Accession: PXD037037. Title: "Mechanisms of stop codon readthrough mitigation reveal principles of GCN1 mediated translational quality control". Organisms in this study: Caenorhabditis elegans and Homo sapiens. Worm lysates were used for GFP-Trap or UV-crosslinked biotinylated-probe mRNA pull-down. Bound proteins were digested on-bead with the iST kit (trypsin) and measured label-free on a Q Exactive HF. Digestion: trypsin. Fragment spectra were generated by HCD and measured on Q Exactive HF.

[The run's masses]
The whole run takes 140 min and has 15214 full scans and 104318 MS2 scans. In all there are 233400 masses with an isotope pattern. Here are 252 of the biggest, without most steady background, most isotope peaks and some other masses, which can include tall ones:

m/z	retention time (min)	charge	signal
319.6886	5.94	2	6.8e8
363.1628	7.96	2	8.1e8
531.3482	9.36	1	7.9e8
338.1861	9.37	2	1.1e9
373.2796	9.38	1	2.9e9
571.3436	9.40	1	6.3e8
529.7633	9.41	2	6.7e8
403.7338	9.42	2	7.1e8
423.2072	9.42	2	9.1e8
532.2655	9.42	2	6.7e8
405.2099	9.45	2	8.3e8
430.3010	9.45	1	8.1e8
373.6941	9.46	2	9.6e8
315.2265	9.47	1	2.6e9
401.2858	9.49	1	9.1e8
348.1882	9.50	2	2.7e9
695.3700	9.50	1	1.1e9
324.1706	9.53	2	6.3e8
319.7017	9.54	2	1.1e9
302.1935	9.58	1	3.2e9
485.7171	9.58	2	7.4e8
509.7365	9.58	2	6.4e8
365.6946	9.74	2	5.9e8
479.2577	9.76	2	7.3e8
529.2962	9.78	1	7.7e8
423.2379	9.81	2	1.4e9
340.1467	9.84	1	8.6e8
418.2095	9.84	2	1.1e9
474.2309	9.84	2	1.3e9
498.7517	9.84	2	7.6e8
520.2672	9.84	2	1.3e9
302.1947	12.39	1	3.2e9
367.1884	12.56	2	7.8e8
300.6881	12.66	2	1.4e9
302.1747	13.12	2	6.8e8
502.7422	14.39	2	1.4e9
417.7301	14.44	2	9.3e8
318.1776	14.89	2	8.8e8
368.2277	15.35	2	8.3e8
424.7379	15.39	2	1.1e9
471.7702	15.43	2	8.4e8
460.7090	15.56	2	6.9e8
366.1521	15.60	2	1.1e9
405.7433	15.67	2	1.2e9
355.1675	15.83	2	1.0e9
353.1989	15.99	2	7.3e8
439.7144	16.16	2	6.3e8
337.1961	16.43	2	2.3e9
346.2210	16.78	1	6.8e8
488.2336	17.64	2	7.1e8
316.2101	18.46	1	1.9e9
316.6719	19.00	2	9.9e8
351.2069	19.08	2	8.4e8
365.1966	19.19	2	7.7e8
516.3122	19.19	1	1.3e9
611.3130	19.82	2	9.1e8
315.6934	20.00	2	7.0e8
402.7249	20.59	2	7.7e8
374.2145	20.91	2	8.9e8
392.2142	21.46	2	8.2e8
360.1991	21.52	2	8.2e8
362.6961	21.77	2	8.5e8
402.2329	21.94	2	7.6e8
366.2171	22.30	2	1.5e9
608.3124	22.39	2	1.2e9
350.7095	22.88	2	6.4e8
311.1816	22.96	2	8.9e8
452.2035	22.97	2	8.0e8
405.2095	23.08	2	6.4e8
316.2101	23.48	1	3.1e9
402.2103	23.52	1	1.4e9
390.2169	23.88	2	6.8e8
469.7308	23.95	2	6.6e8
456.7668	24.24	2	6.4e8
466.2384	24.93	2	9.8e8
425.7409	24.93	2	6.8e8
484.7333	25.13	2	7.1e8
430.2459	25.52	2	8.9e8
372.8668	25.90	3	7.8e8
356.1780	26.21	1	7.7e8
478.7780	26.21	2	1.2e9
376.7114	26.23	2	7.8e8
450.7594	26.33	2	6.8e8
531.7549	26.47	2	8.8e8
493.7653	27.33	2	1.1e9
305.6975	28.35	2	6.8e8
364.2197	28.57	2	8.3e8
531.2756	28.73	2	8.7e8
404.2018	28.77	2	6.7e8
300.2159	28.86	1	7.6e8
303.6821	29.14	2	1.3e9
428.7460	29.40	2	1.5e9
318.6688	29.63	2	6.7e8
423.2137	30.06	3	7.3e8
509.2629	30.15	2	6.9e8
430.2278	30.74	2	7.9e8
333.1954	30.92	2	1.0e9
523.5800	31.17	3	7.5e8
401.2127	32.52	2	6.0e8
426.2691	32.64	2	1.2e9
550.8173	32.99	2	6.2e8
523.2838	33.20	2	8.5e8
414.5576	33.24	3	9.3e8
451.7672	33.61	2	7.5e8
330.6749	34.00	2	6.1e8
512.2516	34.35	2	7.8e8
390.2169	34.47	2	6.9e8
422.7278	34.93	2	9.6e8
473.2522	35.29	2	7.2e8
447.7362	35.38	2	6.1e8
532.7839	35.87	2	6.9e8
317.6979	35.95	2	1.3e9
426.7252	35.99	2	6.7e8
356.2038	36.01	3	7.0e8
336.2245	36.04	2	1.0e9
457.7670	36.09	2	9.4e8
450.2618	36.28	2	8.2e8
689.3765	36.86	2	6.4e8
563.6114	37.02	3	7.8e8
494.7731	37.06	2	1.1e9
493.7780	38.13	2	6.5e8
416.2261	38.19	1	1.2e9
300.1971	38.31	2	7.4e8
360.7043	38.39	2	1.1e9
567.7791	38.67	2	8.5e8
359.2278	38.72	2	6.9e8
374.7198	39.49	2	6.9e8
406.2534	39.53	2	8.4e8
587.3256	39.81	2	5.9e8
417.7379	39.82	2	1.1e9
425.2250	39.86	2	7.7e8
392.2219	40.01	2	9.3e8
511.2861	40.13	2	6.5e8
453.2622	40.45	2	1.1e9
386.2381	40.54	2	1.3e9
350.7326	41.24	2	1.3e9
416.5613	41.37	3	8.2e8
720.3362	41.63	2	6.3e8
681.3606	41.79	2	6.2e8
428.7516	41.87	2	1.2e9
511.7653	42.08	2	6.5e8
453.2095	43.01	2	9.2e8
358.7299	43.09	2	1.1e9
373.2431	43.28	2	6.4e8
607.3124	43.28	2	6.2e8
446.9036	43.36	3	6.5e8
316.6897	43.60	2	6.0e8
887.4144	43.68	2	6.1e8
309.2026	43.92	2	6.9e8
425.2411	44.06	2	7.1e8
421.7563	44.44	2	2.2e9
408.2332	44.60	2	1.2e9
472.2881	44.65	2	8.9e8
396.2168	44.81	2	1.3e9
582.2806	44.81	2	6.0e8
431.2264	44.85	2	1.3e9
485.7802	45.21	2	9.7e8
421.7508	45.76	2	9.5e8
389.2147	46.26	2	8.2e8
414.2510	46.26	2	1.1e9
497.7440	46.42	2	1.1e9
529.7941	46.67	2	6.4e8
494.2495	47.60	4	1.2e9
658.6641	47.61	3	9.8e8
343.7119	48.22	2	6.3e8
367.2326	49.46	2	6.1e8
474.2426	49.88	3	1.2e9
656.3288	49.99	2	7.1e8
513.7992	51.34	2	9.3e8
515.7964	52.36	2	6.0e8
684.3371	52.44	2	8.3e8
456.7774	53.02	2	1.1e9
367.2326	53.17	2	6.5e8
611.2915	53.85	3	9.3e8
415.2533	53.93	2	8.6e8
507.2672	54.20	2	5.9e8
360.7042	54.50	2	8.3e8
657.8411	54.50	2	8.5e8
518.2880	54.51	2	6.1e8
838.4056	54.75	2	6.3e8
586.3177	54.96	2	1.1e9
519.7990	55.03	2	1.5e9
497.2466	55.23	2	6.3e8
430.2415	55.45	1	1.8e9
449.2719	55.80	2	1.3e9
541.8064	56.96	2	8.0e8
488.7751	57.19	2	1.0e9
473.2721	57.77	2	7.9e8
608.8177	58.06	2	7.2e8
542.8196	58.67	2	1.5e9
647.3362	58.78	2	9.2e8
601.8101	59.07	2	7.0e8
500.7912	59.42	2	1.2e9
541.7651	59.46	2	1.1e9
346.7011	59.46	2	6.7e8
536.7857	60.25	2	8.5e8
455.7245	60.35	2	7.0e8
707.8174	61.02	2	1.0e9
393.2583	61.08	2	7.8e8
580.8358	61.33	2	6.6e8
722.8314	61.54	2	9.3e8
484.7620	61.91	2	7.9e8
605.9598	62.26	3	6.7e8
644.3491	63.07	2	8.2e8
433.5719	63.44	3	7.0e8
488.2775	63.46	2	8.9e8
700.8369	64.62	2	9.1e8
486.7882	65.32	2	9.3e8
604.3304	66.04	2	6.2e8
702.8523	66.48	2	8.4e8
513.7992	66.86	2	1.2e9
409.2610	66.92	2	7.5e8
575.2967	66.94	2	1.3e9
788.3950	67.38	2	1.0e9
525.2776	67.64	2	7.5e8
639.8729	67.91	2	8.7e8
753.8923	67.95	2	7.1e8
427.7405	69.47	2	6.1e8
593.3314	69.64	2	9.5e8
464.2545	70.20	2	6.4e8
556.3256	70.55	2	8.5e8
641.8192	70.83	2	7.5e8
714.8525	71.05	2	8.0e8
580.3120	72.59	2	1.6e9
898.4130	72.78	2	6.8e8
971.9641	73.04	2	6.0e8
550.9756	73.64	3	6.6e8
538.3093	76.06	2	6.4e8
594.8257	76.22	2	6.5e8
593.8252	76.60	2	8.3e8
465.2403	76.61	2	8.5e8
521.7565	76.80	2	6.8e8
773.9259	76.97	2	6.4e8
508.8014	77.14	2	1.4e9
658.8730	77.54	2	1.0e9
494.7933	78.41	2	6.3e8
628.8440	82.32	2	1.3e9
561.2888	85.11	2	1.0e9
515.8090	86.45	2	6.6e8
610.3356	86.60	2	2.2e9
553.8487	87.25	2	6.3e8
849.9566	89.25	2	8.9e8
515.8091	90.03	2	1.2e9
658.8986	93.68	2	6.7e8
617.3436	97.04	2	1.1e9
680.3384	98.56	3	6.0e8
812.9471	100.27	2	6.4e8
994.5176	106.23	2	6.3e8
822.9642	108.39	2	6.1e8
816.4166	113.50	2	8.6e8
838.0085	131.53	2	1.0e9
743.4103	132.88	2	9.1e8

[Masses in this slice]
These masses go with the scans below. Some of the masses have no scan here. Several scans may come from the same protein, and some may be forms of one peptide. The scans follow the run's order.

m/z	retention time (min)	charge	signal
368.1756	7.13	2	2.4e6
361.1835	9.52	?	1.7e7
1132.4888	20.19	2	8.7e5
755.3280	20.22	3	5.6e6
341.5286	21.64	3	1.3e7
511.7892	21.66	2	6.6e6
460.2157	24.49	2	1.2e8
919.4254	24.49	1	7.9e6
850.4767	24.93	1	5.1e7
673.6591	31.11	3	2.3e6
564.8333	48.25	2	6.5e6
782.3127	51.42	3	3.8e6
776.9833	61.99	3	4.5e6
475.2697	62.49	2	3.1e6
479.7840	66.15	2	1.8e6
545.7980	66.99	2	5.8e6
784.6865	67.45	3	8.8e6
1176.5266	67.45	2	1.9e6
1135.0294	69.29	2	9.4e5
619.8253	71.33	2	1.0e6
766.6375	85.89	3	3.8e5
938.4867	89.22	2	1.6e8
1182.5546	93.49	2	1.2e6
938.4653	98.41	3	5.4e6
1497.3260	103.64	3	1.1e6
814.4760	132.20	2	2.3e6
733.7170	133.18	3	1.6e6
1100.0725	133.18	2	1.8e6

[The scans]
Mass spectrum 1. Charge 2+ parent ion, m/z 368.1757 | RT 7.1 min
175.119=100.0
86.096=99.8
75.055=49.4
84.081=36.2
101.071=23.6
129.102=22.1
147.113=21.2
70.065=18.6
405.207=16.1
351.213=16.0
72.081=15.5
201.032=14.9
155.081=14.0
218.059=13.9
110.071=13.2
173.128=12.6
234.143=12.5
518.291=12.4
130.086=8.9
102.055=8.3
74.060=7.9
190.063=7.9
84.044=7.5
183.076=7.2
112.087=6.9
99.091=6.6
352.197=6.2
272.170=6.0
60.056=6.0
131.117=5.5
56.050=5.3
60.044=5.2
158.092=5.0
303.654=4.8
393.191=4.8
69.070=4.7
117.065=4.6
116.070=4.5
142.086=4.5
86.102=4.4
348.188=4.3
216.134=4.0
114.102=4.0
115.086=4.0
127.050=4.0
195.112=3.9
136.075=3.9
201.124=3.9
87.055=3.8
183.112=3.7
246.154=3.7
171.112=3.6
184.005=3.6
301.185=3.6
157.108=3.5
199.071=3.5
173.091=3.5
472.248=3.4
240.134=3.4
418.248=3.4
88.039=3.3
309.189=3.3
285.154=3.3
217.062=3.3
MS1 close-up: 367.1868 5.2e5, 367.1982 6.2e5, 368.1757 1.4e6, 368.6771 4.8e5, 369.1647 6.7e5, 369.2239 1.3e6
Peptide: GC(+57.02)LGNSK
Reliability: 98%
Other possibilities: none
Source protein: Guanine nucleotide-binding protein G(s) subunit alpha isoforms short (GNAS, P63092, Homo sapiens)
What each peak is: immonium L/I at 86.096, immonium K-NH3 at 84.081, y1-H2O at 129.102, y1 at 147.113, y4 at 405.207, b2 at 218.059, y2 at 234.143, y5 at 518.291, y1-NH3 at 130.086, a2 at 190.063, immonium S at 60.044, y3 at 348.188, y2-H2O at 216.134, immonium N at 87.055, internal LGN at 285.154

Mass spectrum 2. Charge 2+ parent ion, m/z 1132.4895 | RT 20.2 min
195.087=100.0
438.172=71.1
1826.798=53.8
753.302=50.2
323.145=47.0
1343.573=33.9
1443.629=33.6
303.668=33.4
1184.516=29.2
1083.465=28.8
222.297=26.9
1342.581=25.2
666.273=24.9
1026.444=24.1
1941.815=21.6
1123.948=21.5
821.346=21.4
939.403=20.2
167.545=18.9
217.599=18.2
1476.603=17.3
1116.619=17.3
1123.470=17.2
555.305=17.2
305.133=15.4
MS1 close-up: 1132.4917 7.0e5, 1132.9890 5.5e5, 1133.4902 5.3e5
Peptide: GHQDPSQATGTTGSSVSC(+57.02)TEEK
Reliability: 99%
Other possibilities: none
Source protein: Protein FAM210B, mitochondrial (FAM210B, Q96KR6, Homo sapiens)
What each peak is: b2 at 195.087, b4 at 438.172, y18 at 1826.798, y6 at 753.302, b3 at 323.145, y13 isotope at 1343.573, y14 at 1443.629, y11 at 1184.516, y10 at 1083.465, y13 at 1342.581, y5 at 666.273, y9 at 1026.444, y19 at 1941.815, b8 at 821.346, y8 at 939.403, parent-H2O^2+ at 1123.470, b3-H2O at 305.133

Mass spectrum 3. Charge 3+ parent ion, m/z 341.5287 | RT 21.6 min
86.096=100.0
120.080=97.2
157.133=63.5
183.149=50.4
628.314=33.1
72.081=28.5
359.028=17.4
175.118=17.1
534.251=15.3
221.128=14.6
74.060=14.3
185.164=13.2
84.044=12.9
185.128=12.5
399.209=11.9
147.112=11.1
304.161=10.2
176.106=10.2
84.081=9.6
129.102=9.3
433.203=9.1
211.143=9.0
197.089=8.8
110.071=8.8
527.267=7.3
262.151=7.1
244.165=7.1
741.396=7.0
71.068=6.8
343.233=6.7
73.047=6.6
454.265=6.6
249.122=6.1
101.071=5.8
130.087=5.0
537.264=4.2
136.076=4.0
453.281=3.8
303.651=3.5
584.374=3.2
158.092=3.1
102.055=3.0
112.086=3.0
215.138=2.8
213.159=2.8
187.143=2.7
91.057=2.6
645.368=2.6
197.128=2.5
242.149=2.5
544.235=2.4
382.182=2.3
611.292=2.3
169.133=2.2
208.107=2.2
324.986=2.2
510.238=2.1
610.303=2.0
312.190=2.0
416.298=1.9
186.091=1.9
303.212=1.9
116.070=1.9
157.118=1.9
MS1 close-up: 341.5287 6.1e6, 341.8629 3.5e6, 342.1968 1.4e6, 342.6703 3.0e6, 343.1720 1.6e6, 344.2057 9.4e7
Peptide: ALPITQHSR
Reliability: 99%
Other possibilities: none
Source protein: Pre-mRNA-splicing factor SYF1 (XAB2, Q9HCS7, Homo sapiens)
What each peak is: immonium L/I at 86.096, a2 at 157.133, y5 at 628.314, y1 at 175.118, immonium T at 74.060, immonium Q-NH3 at 84.044, b2 at 185.128, y3 at 399.209, immonium H at 110.071, y4 at 527.267, y2 at 262.151, y6 at 741.396, immonium Q at 101.071, y1-NH3 at 158.092, immonium R-NH3 at 112.086, y3-NH3 at 382.182, y5-NH3 at 611.292, y4-NH3 at 510.238, y5-H2O at 610.303, internal PIT at 312.190

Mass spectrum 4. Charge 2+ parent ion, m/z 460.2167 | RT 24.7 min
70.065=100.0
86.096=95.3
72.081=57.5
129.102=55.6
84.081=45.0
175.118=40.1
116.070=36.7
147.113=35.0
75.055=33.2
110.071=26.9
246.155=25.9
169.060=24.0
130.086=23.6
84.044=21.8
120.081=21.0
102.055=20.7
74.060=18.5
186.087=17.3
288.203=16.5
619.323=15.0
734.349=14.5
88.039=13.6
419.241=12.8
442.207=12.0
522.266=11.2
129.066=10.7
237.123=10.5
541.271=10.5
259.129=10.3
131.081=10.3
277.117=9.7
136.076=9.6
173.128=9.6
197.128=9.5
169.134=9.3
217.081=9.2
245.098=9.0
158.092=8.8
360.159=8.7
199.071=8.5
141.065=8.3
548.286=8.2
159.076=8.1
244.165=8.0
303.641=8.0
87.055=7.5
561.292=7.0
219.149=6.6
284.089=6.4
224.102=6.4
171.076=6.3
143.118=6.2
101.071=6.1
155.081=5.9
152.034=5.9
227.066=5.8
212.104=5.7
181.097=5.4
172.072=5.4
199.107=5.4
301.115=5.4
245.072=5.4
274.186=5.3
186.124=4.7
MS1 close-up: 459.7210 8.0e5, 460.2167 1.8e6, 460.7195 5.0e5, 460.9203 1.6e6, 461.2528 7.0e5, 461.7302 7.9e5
Peptide: GQDAEMLR
Reliability: 99%
Other possibilities: none
Source protein: Testis-specific Y-encoded-like protein 1 (TSPYL1, Q9H0U9, Homo sapiens)
What each peak is: immonium L/I at 86.096, y1 at 175.118, b2-NH3 at 169.060, immonium E-H2O at 84.044, immonium E at 102.055, b2 at 186.087, y2 at 288.203, y5 at 619.323, y6 at 734.349, immonium D at 88.039, y3 at 419.241, a2 at 158.092, y4 at 548.286, b3-NH3 at 284.089, immonium Q at 101.071, b3 at 301.115

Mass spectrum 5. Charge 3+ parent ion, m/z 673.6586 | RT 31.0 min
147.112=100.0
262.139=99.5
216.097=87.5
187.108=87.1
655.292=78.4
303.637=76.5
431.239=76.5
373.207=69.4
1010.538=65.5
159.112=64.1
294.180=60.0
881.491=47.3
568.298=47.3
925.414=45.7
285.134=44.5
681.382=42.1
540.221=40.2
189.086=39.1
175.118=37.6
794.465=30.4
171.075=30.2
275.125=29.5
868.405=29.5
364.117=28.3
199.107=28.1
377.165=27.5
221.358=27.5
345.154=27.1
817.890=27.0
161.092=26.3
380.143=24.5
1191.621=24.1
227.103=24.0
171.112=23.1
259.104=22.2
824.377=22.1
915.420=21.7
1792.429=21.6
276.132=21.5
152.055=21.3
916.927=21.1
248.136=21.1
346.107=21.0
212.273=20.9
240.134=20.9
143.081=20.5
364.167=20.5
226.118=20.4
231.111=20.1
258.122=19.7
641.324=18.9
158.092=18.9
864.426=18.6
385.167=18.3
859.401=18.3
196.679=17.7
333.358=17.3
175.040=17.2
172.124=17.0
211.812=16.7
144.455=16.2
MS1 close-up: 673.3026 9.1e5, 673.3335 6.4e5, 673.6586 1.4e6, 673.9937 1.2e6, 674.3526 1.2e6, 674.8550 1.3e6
Peptide: VSPTGEK(+58.01)VTHTGQVYDDK
Reliability: 65%
Other possibilities: none
Source protein: NADH dehydrogenase [ubiquinone] iron-sulfur protein 6, mitochondrial (NDUFS6, O75380, Homo sapiens), if the peptide is right
What each peak is: y1 at 147.112, y2 at 262.139, b2 at 187.108, a2 at 159.112, y8 at 925.414, y4 at 540.221, y3^2+ at 189.086, y15^2+ at 868.405, y3 at 377.165, y14^2+ at 817.890, y7 at 824.377, y16^2+ at 916.927, y15-H2O^2+ at 859.401

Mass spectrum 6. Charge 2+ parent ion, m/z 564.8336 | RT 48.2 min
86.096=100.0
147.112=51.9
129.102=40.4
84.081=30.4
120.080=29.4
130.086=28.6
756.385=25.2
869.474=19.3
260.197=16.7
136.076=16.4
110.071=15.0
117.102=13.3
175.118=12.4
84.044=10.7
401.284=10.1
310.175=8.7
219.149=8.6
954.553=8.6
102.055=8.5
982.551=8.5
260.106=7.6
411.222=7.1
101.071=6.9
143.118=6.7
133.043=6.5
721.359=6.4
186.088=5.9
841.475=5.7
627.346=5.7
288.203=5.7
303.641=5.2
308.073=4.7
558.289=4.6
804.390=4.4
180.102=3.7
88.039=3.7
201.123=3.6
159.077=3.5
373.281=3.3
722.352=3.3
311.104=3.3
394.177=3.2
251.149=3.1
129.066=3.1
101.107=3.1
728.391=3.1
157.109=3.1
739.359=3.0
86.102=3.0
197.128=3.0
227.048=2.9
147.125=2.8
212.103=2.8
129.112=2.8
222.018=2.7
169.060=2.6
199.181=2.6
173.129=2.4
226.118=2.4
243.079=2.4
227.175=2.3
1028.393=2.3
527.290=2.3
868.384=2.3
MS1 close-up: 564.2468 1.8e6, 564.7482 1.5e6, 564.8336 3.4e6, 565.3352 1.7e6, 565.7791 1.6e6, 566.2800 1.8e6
Peptide: RLVEEELLK
Reliability: 95%
Other possibilities: none
Source protein: HIRA-interacting protein 3 (HIRIP3, Q9BW71, Homo sapiens)
What each peak is: immonium L/I at 86.096, y1 at 147.112, y1-H2O at 129.102, immonium K-NH3 at 84.081, y1-NH3 at 130.086, b6 at 756.385, b7 at 869.474, y2 at 260.197, immonium E-H2O at 84.044, y8-H2O at 954.553, immonium E at 102.055, b8 at 982.551, y7-H2O at 841.475, b5 at 627.346, y3 at 373.281, immonium K at 101.107, a6 at 728.391, b6-NH3 at 739.359, a1 at 129.112, internal LL-CO at 199.181, internal LL at 227.175

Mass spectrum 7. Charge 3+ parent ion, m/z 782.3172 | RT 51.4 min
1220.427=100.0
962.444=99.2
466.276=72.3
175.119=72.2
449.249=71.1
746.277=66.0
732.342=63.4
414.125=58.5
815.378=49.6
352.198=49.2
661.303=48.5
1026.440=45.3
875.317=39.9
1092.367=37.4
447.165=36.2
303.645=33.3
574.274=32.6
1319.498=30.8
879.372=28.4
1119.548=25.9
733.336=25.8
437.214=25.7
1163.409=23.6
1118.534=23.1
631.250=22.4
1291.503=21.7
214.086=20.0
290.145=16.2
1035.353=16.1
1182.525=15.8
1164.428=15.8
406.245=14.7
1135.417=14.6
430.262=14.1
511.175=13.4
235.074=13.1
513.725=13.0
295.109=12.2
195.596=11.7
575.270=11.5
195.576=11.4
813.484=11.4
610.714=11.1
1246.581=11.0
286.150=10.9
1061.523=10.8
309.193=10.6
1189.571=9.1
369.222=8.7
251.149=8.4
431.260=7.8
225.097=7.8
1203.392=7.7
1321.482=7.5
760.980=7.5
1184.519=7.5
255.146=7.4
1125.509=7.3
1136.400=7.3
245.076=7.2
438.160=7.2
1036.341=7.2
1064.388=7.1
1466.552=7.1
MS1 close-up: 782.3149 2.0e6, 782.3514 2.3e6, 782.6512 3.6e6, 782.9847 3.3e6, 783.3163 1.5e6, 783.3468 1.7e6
Peptide: unassigned

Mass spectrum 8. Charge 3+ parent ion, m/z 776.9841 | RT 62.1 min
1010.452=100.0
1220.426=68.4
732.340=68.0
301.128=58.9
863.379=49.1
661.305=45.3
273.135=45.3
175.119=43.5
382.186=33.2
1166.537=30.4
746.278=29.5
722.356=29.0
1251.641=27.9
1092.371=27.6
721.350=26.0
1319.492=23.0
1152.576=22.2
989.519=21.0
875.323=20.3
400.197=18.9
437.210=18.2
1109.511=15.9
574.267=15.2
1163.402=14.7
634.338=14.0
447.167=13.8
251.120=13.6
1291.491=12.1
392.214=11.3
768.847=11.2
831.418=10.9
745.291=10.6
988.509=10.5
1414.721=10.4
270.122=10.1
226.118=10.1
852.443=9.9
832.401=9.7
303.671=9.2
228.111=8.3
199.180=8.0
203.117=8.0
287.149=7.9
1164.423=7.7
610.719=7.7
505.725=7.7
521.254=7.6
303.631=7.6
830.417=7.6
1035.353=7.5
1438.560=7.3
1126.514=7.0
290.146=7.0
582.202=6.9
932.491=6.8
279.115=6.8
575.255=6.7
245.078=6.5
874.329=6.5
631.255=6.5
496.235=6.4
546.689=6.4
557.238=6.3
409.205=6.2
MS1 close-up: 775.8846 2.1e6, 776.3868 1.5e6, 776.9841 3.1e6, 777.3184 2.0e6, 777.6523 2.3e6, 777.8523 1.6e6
Peptide: no reliable match

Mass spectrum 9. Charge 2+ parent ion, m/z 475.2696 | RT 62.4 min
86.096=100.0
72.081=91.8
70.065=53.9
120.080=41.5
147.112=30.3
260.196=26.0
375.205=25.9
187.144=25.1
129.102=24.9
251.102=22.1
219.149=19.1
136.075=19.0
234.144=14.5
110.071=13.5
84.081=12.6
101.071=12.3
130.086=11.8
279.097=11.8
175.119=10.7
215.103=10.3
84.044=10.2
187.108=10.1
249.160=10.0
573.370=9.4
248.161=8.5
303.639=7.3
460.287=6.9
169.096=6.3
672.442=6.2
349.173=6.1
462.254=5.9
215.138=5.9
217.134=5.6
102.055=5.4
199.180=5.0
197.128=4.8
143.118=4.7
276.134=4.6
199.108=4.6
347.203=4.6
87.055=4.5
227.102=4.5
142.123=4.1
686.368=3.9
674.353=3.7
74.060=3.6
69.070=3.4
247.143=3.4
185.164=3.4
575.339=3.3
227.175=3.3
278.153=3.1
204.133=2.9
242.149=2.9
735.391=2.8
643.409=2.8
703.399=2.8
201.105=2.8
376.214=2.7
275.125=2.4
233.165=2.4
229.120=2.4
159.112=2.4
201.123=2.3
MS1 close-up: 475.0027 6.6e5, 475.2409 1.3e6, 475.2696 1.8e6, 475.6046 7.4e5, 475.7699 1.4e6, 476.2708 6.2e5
Peptide: VFQILDSK
Reliability: 99%
Other possibilities: none
Source protein: Fatty acyl-CoA reductase 2 (FAR2, Q96K12, Homo sapiens)
What each peak is: immonium L/I at 86.096, immonium V at 72.081, immonium F at 120.080, y1 at 147.112, b3 at 375.205, y1-H2O at 129.102, a2 at 219.149, y2 at 234.144, immonium K-NH3 at 84.081, immonium Q at 101.071, y1-NH3 at 130.086, immonium Q-NH3 at 84.044, y3 at 349.173, y4 at 462.254, internal IL-CO at 199.180, internal FQ at 276.134, a3 at 347.203, y6-NH3 at 686.368, b2 at 247.143, y5 at 575.339, internal IL at 227.175, internal QI at 242.149, y6 at 703.399, internal LD at 229.120, internal LD-CO at 201.123

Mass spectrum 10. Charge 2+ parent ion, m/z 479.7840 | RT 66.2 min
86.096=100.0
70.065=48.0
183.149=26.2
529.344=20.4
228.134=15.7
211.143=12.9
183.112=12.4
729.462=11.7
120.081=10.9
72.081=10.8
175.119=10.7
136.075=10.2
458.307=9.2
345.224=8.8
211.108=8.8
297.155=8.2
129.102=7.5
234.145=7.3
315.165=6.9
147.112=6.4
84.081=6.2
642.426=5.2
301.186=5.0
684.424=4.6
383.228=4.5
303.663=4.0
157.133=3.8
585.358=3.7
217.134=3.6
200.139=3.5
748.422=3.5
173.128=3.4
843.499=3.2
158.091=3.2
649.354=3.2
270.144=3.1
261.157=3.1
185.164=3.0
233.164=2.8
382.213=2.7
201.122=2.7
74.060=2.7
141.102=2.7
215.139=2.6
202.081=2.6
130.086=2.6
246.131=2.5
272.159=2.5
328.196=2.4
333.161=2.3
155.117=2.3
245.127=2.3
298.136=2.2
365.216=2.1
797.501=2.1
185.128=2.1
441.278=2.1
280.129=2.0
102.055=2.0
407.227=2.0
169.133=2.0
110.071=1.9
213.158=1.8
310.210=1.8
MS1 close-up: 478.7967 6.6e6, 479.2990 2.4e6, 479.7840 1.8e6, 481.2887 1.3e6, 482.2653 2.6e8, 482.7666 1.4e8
Peptide: PLVLEM(+15.99)LK
Reliability: 30%
Other possibilities: none
Source protein: Probable N-acetyltransferase 14 (NAT14, Q8WUY8, Homo sapiens), if the peptide is right
What each peak is: immonium L/I at 86.096, immonium P at 70.065, a2 at 183.149, b2 at 211.143, immonium V at 72.081, y1-H2O at 129.102, y1 at 147.112, immonium K-NH3 at 84.081, y6-CH4SO at 684.424, y5-CH4SO at 585.358, y6 at 748.422, y7-H2O at 843.499, y5 at 649.354, internal LV-CO at 185.164, y1-NH3 at 130.086, immonium E at 102.055, y3 at 407.227, internal LV at 213.158, b3 at 310.210

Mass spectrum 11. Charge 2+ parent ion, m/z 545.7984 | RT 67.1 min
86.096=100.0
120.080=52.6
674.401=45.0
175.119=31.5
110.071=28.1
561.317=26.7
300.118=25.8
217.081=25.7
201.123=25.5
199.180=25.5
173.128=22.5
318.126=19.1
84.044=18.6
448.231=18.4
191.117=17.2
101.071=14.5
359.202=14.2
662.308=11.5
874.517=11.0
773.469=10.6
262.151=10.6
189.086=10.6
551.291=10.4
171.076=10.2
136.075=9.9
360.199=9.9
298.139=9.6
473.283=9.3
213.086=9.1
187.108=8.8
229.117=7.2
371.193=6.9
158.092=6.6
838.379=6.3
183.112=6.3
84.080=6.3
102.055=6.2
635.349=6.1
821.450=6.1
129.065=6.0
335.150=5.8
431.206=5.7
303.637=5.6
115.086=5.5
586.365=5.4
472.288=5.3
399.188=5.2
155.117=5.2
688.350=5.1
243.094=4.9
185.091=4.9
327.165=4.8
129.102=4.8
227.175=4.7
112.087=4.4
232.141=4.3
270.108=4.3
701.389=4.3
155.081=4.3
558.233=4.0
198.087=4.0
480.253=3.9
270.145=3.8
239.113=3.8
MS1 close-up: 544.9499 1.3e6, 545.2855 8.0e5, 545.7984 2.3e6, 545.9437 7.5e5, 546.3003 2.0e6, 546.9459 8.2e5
Peptide: TDTVLILC(+57.02)R
Reliability: 99%
Other possibilities: none
Source protein: Calcyclin-binding protein (CACYBP, Q9HB71, Homo sapiens)
What each peak is: immonium L/I at 86.096, y5 at 674.401, y1 at 175.119, y4 at 561.317, b3-H2O at 300.118, b2 at 217.081, internal TV at 201.123, internal LI-CO at 199.180, internal TV-CO at 173.128, b3 at 318.126, y3 at 448.231, y7 at 874.517, y6 at 773.469, a2 at 189.086, y1-NH3 at 158.092, internal TV-H2O at 183.112, y2 at 335.150, y3-NH3 at 431.206, b4-H2O at 399.188, internal LI at 227.175, immonium R-NH3 at 112.087
Probable second peptide in the scan: GPRPWEDPDLLQGR (3+, m/z 545.94): b2 at 155.081, y2 at 232.141, y3 at 360.199, y4 at 473.283, y5 at 586.365, y6 at 701.389, b7 at 838.379

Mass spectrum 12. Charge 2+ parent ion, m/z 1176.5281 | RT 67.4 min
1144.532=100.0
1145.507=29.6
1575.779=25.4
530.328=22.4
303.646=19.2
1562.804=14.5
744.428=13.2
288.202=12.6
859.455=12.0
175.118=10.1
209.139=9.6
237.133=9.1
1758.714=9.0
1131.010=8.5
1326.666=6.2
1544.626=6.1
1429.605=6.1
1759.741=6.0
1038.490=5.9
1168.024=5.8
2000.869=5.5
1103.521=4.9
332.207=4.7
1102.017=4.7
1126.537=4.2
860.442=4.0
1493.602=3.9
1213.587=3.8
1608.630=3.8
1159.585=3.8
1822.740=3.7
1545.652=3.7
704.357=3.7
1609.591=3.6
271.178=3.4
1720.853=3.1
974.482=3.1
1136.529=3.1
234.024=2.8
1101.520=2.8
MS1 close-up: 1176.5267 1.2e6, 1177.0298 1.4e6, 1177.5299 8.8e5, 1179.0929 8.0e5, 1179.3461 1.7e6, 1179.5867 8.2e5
Peptide: M(+15.99)ETASELGREEEDDVDLELR
Reliability: 90%
Other possibilities: none
Source protein: Pre-mRNA-splicing factor SYF1 (XAB2, Q9HCS7, Homo sapiens)
What each peak is: parent-CH4SO^2+ at 1144.532, y4 at 530.328, y6 at 744.428, y2 at 288.202, y7 at 859.455, y1 at 175.118, b14-CH4SO at 1544.626, b13-CH4SO at 1429.605, y18^2+ at 1038.490, parent-NH3^2+ at 1168.024, y9 at 1103.521, b13 at 1493.602, b14 at 1608.630, b16 at 1822.740, y2-NH3 at 271.178, y8 at 974.482

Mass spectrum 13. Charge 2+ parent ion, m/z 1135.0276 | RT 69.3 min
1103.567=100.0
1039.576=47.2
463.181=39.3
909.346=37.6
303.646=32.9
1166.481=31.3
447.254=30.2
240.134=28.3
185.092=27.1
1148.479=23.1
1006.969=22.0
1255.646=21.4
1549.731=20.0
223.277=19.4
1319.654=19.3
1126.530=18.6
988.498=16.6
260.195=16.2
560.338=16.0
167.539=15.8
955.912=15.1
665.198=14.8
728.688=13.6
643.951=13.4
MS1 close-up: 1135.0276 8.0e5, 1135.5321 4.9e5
Peptide: EKPSYDTETDPSEGLM(+15.99)NVLK
Reliability: 40%
Other possibilities: none
Source protein: Calcyclin-binding protein (CACYBP, Q9HB71, Homo sapiens), if the peptide is right
What each peak is: y10 at 1103.567, y10-CH4SO at 1039.576, internal PSYD at 463.181, b10 at 1166.481, b2-H2O at 240.134, internal PS at 185.092, b10-H2O at 1148.479, y12-CH4SO at 1255.646, y14 at 1549.731, y12 at 1319.654, parent-NH3^2+ at 1126.530, y9-H2O at 988.498, y2 at 260.195, b17^2+ at 955.912

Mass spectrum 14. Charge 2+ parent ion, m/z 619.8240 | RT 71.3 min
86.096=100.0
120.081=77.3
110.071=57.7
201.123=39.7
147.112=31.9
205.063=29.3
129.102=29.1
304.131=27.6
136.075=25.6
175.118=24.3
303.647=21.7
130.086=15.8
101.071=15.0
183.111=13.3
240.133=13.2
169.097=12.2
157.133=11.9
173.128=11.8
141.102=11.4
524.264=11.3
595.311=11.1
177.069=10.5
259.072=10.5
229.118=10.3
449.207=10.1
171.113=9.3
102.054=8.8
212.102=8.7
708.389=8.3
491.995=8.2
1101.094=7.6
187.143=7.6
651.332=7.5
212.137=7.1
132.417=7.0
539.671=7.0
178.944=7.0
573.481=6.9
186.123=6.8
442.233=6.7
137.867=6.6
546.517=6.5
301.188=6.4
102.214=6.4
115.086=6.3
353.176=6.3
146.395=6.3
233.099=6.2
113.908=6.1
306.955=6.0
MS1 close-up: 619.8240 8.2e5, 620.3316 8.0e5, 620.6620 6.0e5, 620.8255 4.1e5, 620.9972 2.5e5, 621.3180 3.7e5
Peptide: M(+15.99)GVQVLATFEK
Reliability: 90%
Other possibilities: none
Source protein: Fatty acyl-CoA reductase 2 (FAR2, Q96K12, Homo sapiens)
What each peak is: immonium L/I at 86.096, immonium F at 120.081, y1 at 147.112, b2 at 205.063, y1-H2O at 129.102, b3 at 304.131, y1-NH3 at 130.086, immonium Q at 101.071, b3-CH4SO at 240.133, y4 at 524.264, y5 at 595.311, a2 at 177.069, immonium E at 102.054, y6 at 708.389

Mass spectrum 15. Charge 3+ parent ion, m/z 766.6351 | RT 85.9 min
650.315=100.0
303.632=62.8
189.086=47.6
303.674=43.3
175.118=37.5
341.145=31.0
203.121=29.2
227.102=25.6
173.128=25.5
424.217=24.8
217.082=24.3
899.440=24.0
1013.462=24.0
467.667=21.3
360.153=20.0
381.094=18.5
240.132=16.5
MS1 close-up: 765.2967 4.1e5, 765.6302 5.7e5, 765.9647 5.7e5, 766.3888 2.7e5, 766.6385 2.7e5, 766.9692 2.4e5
Peptide: unknown

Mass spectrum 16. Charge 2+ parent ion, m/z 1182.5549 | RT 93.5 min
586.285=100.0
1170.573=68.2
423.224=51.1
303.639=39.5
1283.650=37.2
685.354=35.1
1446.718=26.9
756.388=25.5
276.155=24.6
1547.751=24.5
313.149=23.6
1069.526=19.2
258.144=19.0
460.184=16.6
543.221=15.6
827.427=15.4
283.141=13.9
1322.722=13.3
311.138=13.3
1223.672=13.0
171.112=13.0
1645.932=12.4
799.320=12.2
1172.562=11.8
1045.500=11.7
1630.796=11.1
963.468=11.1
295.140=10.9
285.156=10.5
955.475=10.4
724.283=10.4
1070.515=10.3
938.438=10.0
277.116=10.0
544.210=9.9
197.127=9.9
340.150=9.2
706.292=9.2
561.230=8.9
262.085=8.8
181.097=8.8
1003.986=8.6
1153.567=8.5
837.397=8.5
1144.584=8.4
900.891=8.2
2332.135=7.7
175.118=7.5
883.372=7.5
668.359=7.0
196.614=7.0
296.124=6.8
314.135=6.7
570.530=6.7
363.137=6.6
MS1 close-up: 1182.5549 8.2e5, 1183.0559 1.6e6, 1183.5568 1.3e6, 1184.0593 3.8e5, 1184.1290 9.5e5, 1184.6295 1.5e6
Peptide: ELDPTNM(+15.99)TYITNQAAVYFEK
Reliability: 99%
Other possibilities: none
Source protein: Stress-induced-phosphoprotein 1 (STIP1, P31948, Homo sapiens)
What each peak is: y4 at 586.285, y10 at 1170.573, y3 at 423.224, y11 at 1283.650, y5 at 685.354, y12 at 1446.718, y6 at 756.388, y2 at 276.155, y13 at 1547.751, internal PTN at 313.149, y9 at 1069.526, y2-H2O at 258.144, internal PTNM(+15.99) at 460.184, y7 at 827.427, internal YF-CO at 283.141, internal YF at 311.138, internal AV at 171.112, b7-H2O at 799.320, y14-CH4SO at 1630.796, internal PTN-H2O at 295.140, y8 at 955.475, internal FE at 277.116, b3-H2O at 340.150, internal PTNM(+15.99)T at 561.230, internal NM(+15.99) at 262.085, y17^2+ at 1003.986, internal DPT-H2O at 296.124, internal DPT at 314.135

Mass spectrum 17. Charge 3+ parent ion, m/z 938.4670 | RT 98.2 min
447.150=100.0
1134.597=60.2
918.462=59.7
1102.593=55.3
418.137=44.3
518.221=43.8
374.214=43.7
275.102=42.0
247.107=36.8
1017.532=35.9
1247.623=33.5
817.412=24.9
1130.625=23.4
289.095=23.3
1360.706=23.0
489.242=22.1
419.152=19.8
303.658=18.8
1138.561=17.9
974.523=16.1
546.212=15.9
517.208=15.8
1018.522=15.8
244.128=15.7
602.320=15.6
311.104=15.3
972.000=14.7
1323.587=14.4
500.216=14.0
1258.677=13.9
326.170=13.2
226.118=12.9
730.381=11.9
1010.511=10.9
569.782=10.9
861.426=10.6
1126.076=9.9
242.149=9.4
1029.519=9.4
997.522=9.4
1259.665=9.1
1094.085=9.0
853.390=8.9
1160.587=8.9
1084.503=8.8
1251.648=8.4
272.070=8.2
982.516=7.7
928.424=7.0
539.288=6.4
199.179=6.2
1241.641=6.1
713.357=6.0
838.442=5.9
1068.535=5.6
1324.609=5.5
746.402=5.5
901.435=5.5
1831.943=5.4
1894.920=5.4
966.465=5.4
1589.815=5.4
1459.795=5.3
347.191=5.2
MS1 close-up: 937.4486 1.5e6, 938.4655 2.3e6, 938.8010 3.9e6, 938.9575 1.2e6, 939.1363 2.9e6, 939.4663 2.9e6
Peptide: none found

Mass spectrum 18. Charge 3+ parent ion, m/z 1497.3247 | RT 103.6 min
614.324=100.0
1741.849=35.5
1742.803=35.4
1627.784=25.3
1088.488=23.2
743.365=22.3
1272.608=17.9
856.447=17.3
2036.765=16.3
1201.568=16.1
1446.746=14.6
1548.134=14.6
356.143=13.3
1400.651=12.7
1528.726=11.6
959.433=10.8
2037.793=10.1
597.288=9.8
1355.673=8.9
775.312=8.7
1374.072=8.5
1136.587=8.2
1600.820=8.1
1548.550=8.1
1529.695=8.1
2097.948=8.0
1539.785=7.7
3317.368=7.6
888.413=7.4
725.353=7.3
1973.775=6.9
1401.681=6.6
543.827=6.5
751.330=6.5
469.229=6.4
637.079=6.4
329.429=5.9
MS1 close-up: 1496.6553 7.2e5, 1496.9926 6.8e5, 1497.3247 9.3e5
Peptide: SDASREELAELAQQVN(+0.98)PEEIQLGEDEDEDEM(+15.99)DLEPNEVR at M+2
Reliability: 80%
Other possibilities: none
Source protein: Pre-mRNA-splicing factor SYF1 (XAB2, Q9HCS7, Homo sapiens), if the peptide is right
What each peak is: y5 at 614.324, b16 at 1742.803, b15 at 1627.784, b10 at 1088.488, y6 at 743.365, b12 at 1272.608, y7 at 856.447, y17 at 2036.765, b11 at 1201.568, internal PEE at 356.143, b13 at 1400.651, b14 at 1528.726, b9 at 959.433, y5-NH3 at 597.288, b7 at 775.312, b19 at 2097.948, b8 at 888.413, y6-H2O at 725.353, internal PEEI at 469.229

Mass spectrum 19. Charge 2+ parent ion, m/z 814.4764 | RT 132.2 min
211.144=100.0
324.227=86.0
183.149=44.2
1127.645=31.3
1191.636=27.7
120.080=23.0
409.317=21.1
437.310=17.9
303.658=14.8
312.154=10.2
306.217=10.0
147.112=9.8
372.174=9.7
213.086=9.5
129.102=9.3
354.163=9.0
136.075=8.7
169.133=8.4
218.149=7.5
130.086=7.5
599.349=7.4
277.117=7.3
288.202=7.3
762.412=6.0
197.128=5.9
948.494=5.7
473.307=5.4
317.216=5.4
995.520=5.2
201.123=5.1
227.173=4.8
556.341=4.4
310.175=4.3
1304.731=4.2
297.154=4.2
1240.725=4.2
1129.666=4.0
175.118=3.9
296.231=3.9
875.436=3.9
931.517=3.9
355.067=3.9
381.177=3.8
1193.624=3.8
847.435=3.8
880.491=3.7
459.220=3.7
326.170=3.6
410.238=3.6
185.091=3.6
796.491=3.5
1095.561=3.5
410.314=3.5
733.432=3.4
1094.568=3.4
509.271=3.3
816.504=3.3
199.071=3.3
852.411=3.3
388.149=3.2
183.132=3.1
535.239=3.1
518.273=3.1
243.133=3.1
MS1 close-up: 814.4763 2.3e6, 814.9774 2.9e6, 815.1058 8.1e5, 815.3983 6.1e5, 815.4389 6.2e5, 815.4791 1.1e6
Peptide: LPLLPVDFLM(+15.99)GVVAK
Reliability: 99%
Other possibilities: none
Source protein: Kelch-like protein 8 (KLHL8, Q9P2G9, Homo sapiens)
What each peak is: b2 at 211.144, b3 at 324.227, a2 at 183.149, y11-CH4SO at 1127.645, y11 at 1191.636, immonium F at 120.080, a4 at 409.317, b4 at 437.310, internal PVD at 312.154, b3-H2O at 306.217, y1 at 147.112, y1-H2O at 129.102, internal PV-CO at 169.133, y2 at 218.149, y1-NH3 at 130.086, internal PV at 197.128, y5 at 473.307, y3 at 317.216, y9 at 995.520, y2-NH3 at 201.123, internal LL at 227.173, y6-CH4SO at 556.341, y12 at 1304.731, y12-CH4SO at 1240.725, a3 at 296.231, y9-CH4SO at 931.517, y8 at 880.491, internal PVDF at 459.220, y7 at 733.432

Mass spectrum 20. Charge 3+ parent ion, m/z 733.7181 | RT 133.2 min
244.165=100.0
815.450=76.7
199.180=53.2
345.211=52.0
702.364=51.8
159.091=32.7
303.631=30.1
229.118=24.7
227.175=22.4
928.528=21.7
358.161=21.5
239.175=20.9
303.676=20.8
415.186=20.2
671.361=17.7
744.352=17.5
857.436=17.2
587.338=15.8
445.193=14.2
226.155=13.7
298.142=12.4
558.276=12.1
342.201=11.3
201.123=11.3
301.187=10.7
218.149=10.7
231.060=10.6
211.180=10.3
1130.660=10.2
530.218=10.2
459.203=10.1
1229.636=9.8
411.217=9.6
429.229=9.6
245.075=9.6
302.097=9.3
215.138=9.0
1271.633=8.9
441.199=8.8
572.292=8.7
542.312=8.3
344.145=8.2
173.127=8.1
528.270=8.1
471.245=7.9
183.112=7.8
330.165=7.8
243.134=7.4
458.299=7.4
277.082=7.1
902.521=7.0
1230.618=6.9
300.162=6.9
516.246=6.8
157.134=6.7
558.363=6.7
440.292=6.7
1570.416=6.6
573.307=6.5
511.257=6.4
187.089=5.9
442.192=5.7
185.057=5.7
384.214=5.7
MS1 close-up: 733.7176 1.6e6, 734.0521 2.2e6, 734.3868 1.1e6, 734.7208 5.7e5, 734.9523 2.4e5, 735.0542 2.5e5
Peptide: IIDSLEWLDDAIIDEITPK
Reliability: 99%
Other possibilities: none
Source protein: Fatty acyl-CoA reductase 2 (FAR2, Q96K12, Homo sapiens)
What each peak is: y2 at 244.165, y7 at 815.450, a2 at 199.180, y3 at 345.211, y6 at 702.364, immonium W at 159.091, internal ID at 229.118, b2 at 227.175, y8 at 928.528, internal IDE at 358.161, b6 at 671.361, b7 at 857.436, y5 at 587.338, internal DSLE at 445.193, y2-H2O at 226.155, b3 at 342.201, internal SL at 201.123, internal DD at 231.060, y11 at 1229.636, b4-H2O at 411.217, b4 at 429.229, internal DE at 245.075, internal DDA at 302.097, internal IT at 215.138, b11 at 1271.633, b5 at 542.312, internal LDD at 344.145, internal SL-CO at 173.127, internal IIDE at 471.245, internal SL-H2O at 183.112, internal SLE at 330.165, internal LE at 243.134, y4 at 458.299, internal SLEW at 516.246, y4-H2O at 440.292

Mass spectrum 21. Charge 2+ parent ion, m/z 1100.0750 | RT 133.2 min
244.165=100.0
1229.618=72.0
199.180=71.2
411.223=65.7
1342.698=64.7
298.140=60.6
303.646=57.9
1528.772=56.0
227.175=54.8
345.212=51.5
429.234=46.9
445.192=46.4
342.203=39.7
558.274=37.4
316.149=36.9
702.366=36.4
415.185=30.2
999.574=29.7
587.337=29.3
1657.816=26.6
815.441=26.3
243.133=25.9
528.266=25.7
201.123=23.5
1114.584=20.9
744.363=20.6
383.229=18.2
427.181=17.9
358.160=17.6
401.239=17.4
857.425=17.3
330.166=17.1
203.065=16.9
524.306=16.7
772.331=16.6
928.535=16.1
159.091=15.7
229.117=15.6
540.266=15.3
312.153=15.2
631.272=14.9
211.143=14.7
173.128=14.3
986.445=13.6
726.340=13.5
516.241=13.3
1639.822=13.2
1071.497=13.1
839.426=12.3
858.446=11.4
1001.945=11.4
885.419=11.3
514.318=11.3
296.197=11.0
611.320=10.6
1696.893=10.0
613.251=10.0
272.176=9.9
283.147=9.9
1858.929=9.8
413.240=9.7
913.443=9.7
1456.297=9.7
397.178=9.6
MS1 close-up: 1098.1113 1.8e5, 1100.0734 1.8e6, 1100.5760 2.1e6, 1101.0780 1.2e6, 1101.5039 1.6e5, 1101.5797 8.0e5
The same neutral mass as scan 20, in a different charge state and at about the same time. Recurring here: that scan's b7, y2, y3, y5, y6, y7, y8 and y11.
Peptide: IIDSLEWLDDAIIDEITPK
Reliability: 99%
Other possibilities: none
Source protein: Fatty acyl-CoA reductase 2 (FAR2, Q96K12, Homo sapiens)
What each peak is: y2 at 244.165, y11 at 1229.618, a2 at 199.180, b4-H2O at 411.223, y12 at 1342.698, internal IDS-H2O at 298.140, y13 at 1528.772, b2 at 227.175, y3 at 345.212, b4 at 429.234, internal DSLE at 445.192, b3 at 342.203, internal IDS at 316.149, y6 at 702.366, y9 at 999.574, y5 at 587.337, y14 at 1657.816, y7 at 815.441, internal LE at 243.133, internal SL at 201.123, y10 at 1114.584, internal IDE at 358.160, a4 at 401.239, b7 at 857.425, internal SLE at 330.166, internal DS at 203.065, b5-H2O at 524.306, y8 at 928.535, immonium W at 159.091, internal ID at 229.117, internal SLE-H2O at 312.153, internal SL-CO at 173.128, internal SLEW at 516.241, y14-H2O at 1639.822, b7-H2O at 839.426, internal DAII at 413.240

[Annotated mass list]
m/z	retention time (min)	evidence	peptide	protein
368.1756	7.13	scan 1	GC(+57.02)LGNSK	GNAS
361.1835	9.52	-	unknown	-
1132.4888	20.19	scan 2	GHQDPSQATGTTGSSVSC(+57.02)TEEK	FAM210B
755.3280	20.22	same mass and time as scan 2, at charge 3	GHQDPSQATGTTGSSVSC(+57.02)TEEK	FAM210B
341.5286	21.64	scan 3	ALPITQHSR	XAB2
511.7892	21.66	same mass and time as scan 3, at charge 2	ALPITQHSR	XAB2
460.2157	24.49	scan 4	GQDAEMLR	TSPYL1
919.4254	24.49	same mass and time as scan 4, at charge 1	GQDAEMLR	TSPYL1
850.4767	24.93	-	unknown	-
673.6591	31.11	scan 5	VSPTGEK(+58.01)VTHTGQVYDDK (uncertain)	NDUFS6, if the peptide is right
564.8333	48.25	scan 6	RLVEEELLK	HIRIP3
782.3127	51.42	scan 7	unknown	-
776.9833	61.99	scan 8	unknown	-
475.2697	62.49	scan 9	VFQILDSK	FAR2
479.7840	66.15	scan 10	PLVLEM(+15.99)LK (only a guess)	NAT14, if the peptide is right
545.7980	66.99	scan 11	TDTVLILC(+57.02)R	CACYBP
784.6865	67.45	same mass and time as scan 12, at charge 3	M(+15.99)ETASELGREEEDDVDLELR	XAB2
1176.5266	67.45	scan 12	M(+15.99)ETASELGREEEDDVDLELR	XAB2
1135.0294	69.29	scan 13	EKPSYDTETDPSEGLM(+15.99)NVLK (only a guess)	CACYBP, if the peptide is right
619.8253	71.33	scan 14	M(+15.99)GVQVLATFEK	FAR2
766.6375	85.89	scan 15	unknown	-
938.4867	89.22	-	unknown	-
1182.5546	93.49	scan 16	ELDPTNM(+15.99)TYITNQAAVYFEK	STIP1
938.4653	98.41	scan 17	unknown	-
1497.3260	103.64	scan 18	SDASREELAELAQQVN(+0.98)PEEIQLGEDEDEDEM(+15.99)DLEPNEVR at M+2 (uncertain)	XAB2, if the peptide is right
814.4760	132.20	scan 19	LPLLPVDFLM(+15.99)GVVAK	KLHL8
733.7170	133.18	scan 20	IIDSLEWLDDAIIDEITPK	FAR2
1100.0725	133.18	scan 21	IIDSLEWLDDAIIDEITPK	FAR2

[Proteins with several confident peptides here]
- Scans 3 and 12: 2 peptides of Pre-mRNA-splicing factor SYF1 (XAB2, Q9HCS7, Homo sapiens). These scans cover residues 139-147 and 311-330 of its 855 residues. Scan 18 may belong here too.
- Scans 9, 14, 20 and 21: 3 peptides of Fatty acyl-CoA reductase 2 (FAR2, Q96K12, Homo sapiens). These scans cover residues 56-63, 177-195 and 318-328 of its 515 residues.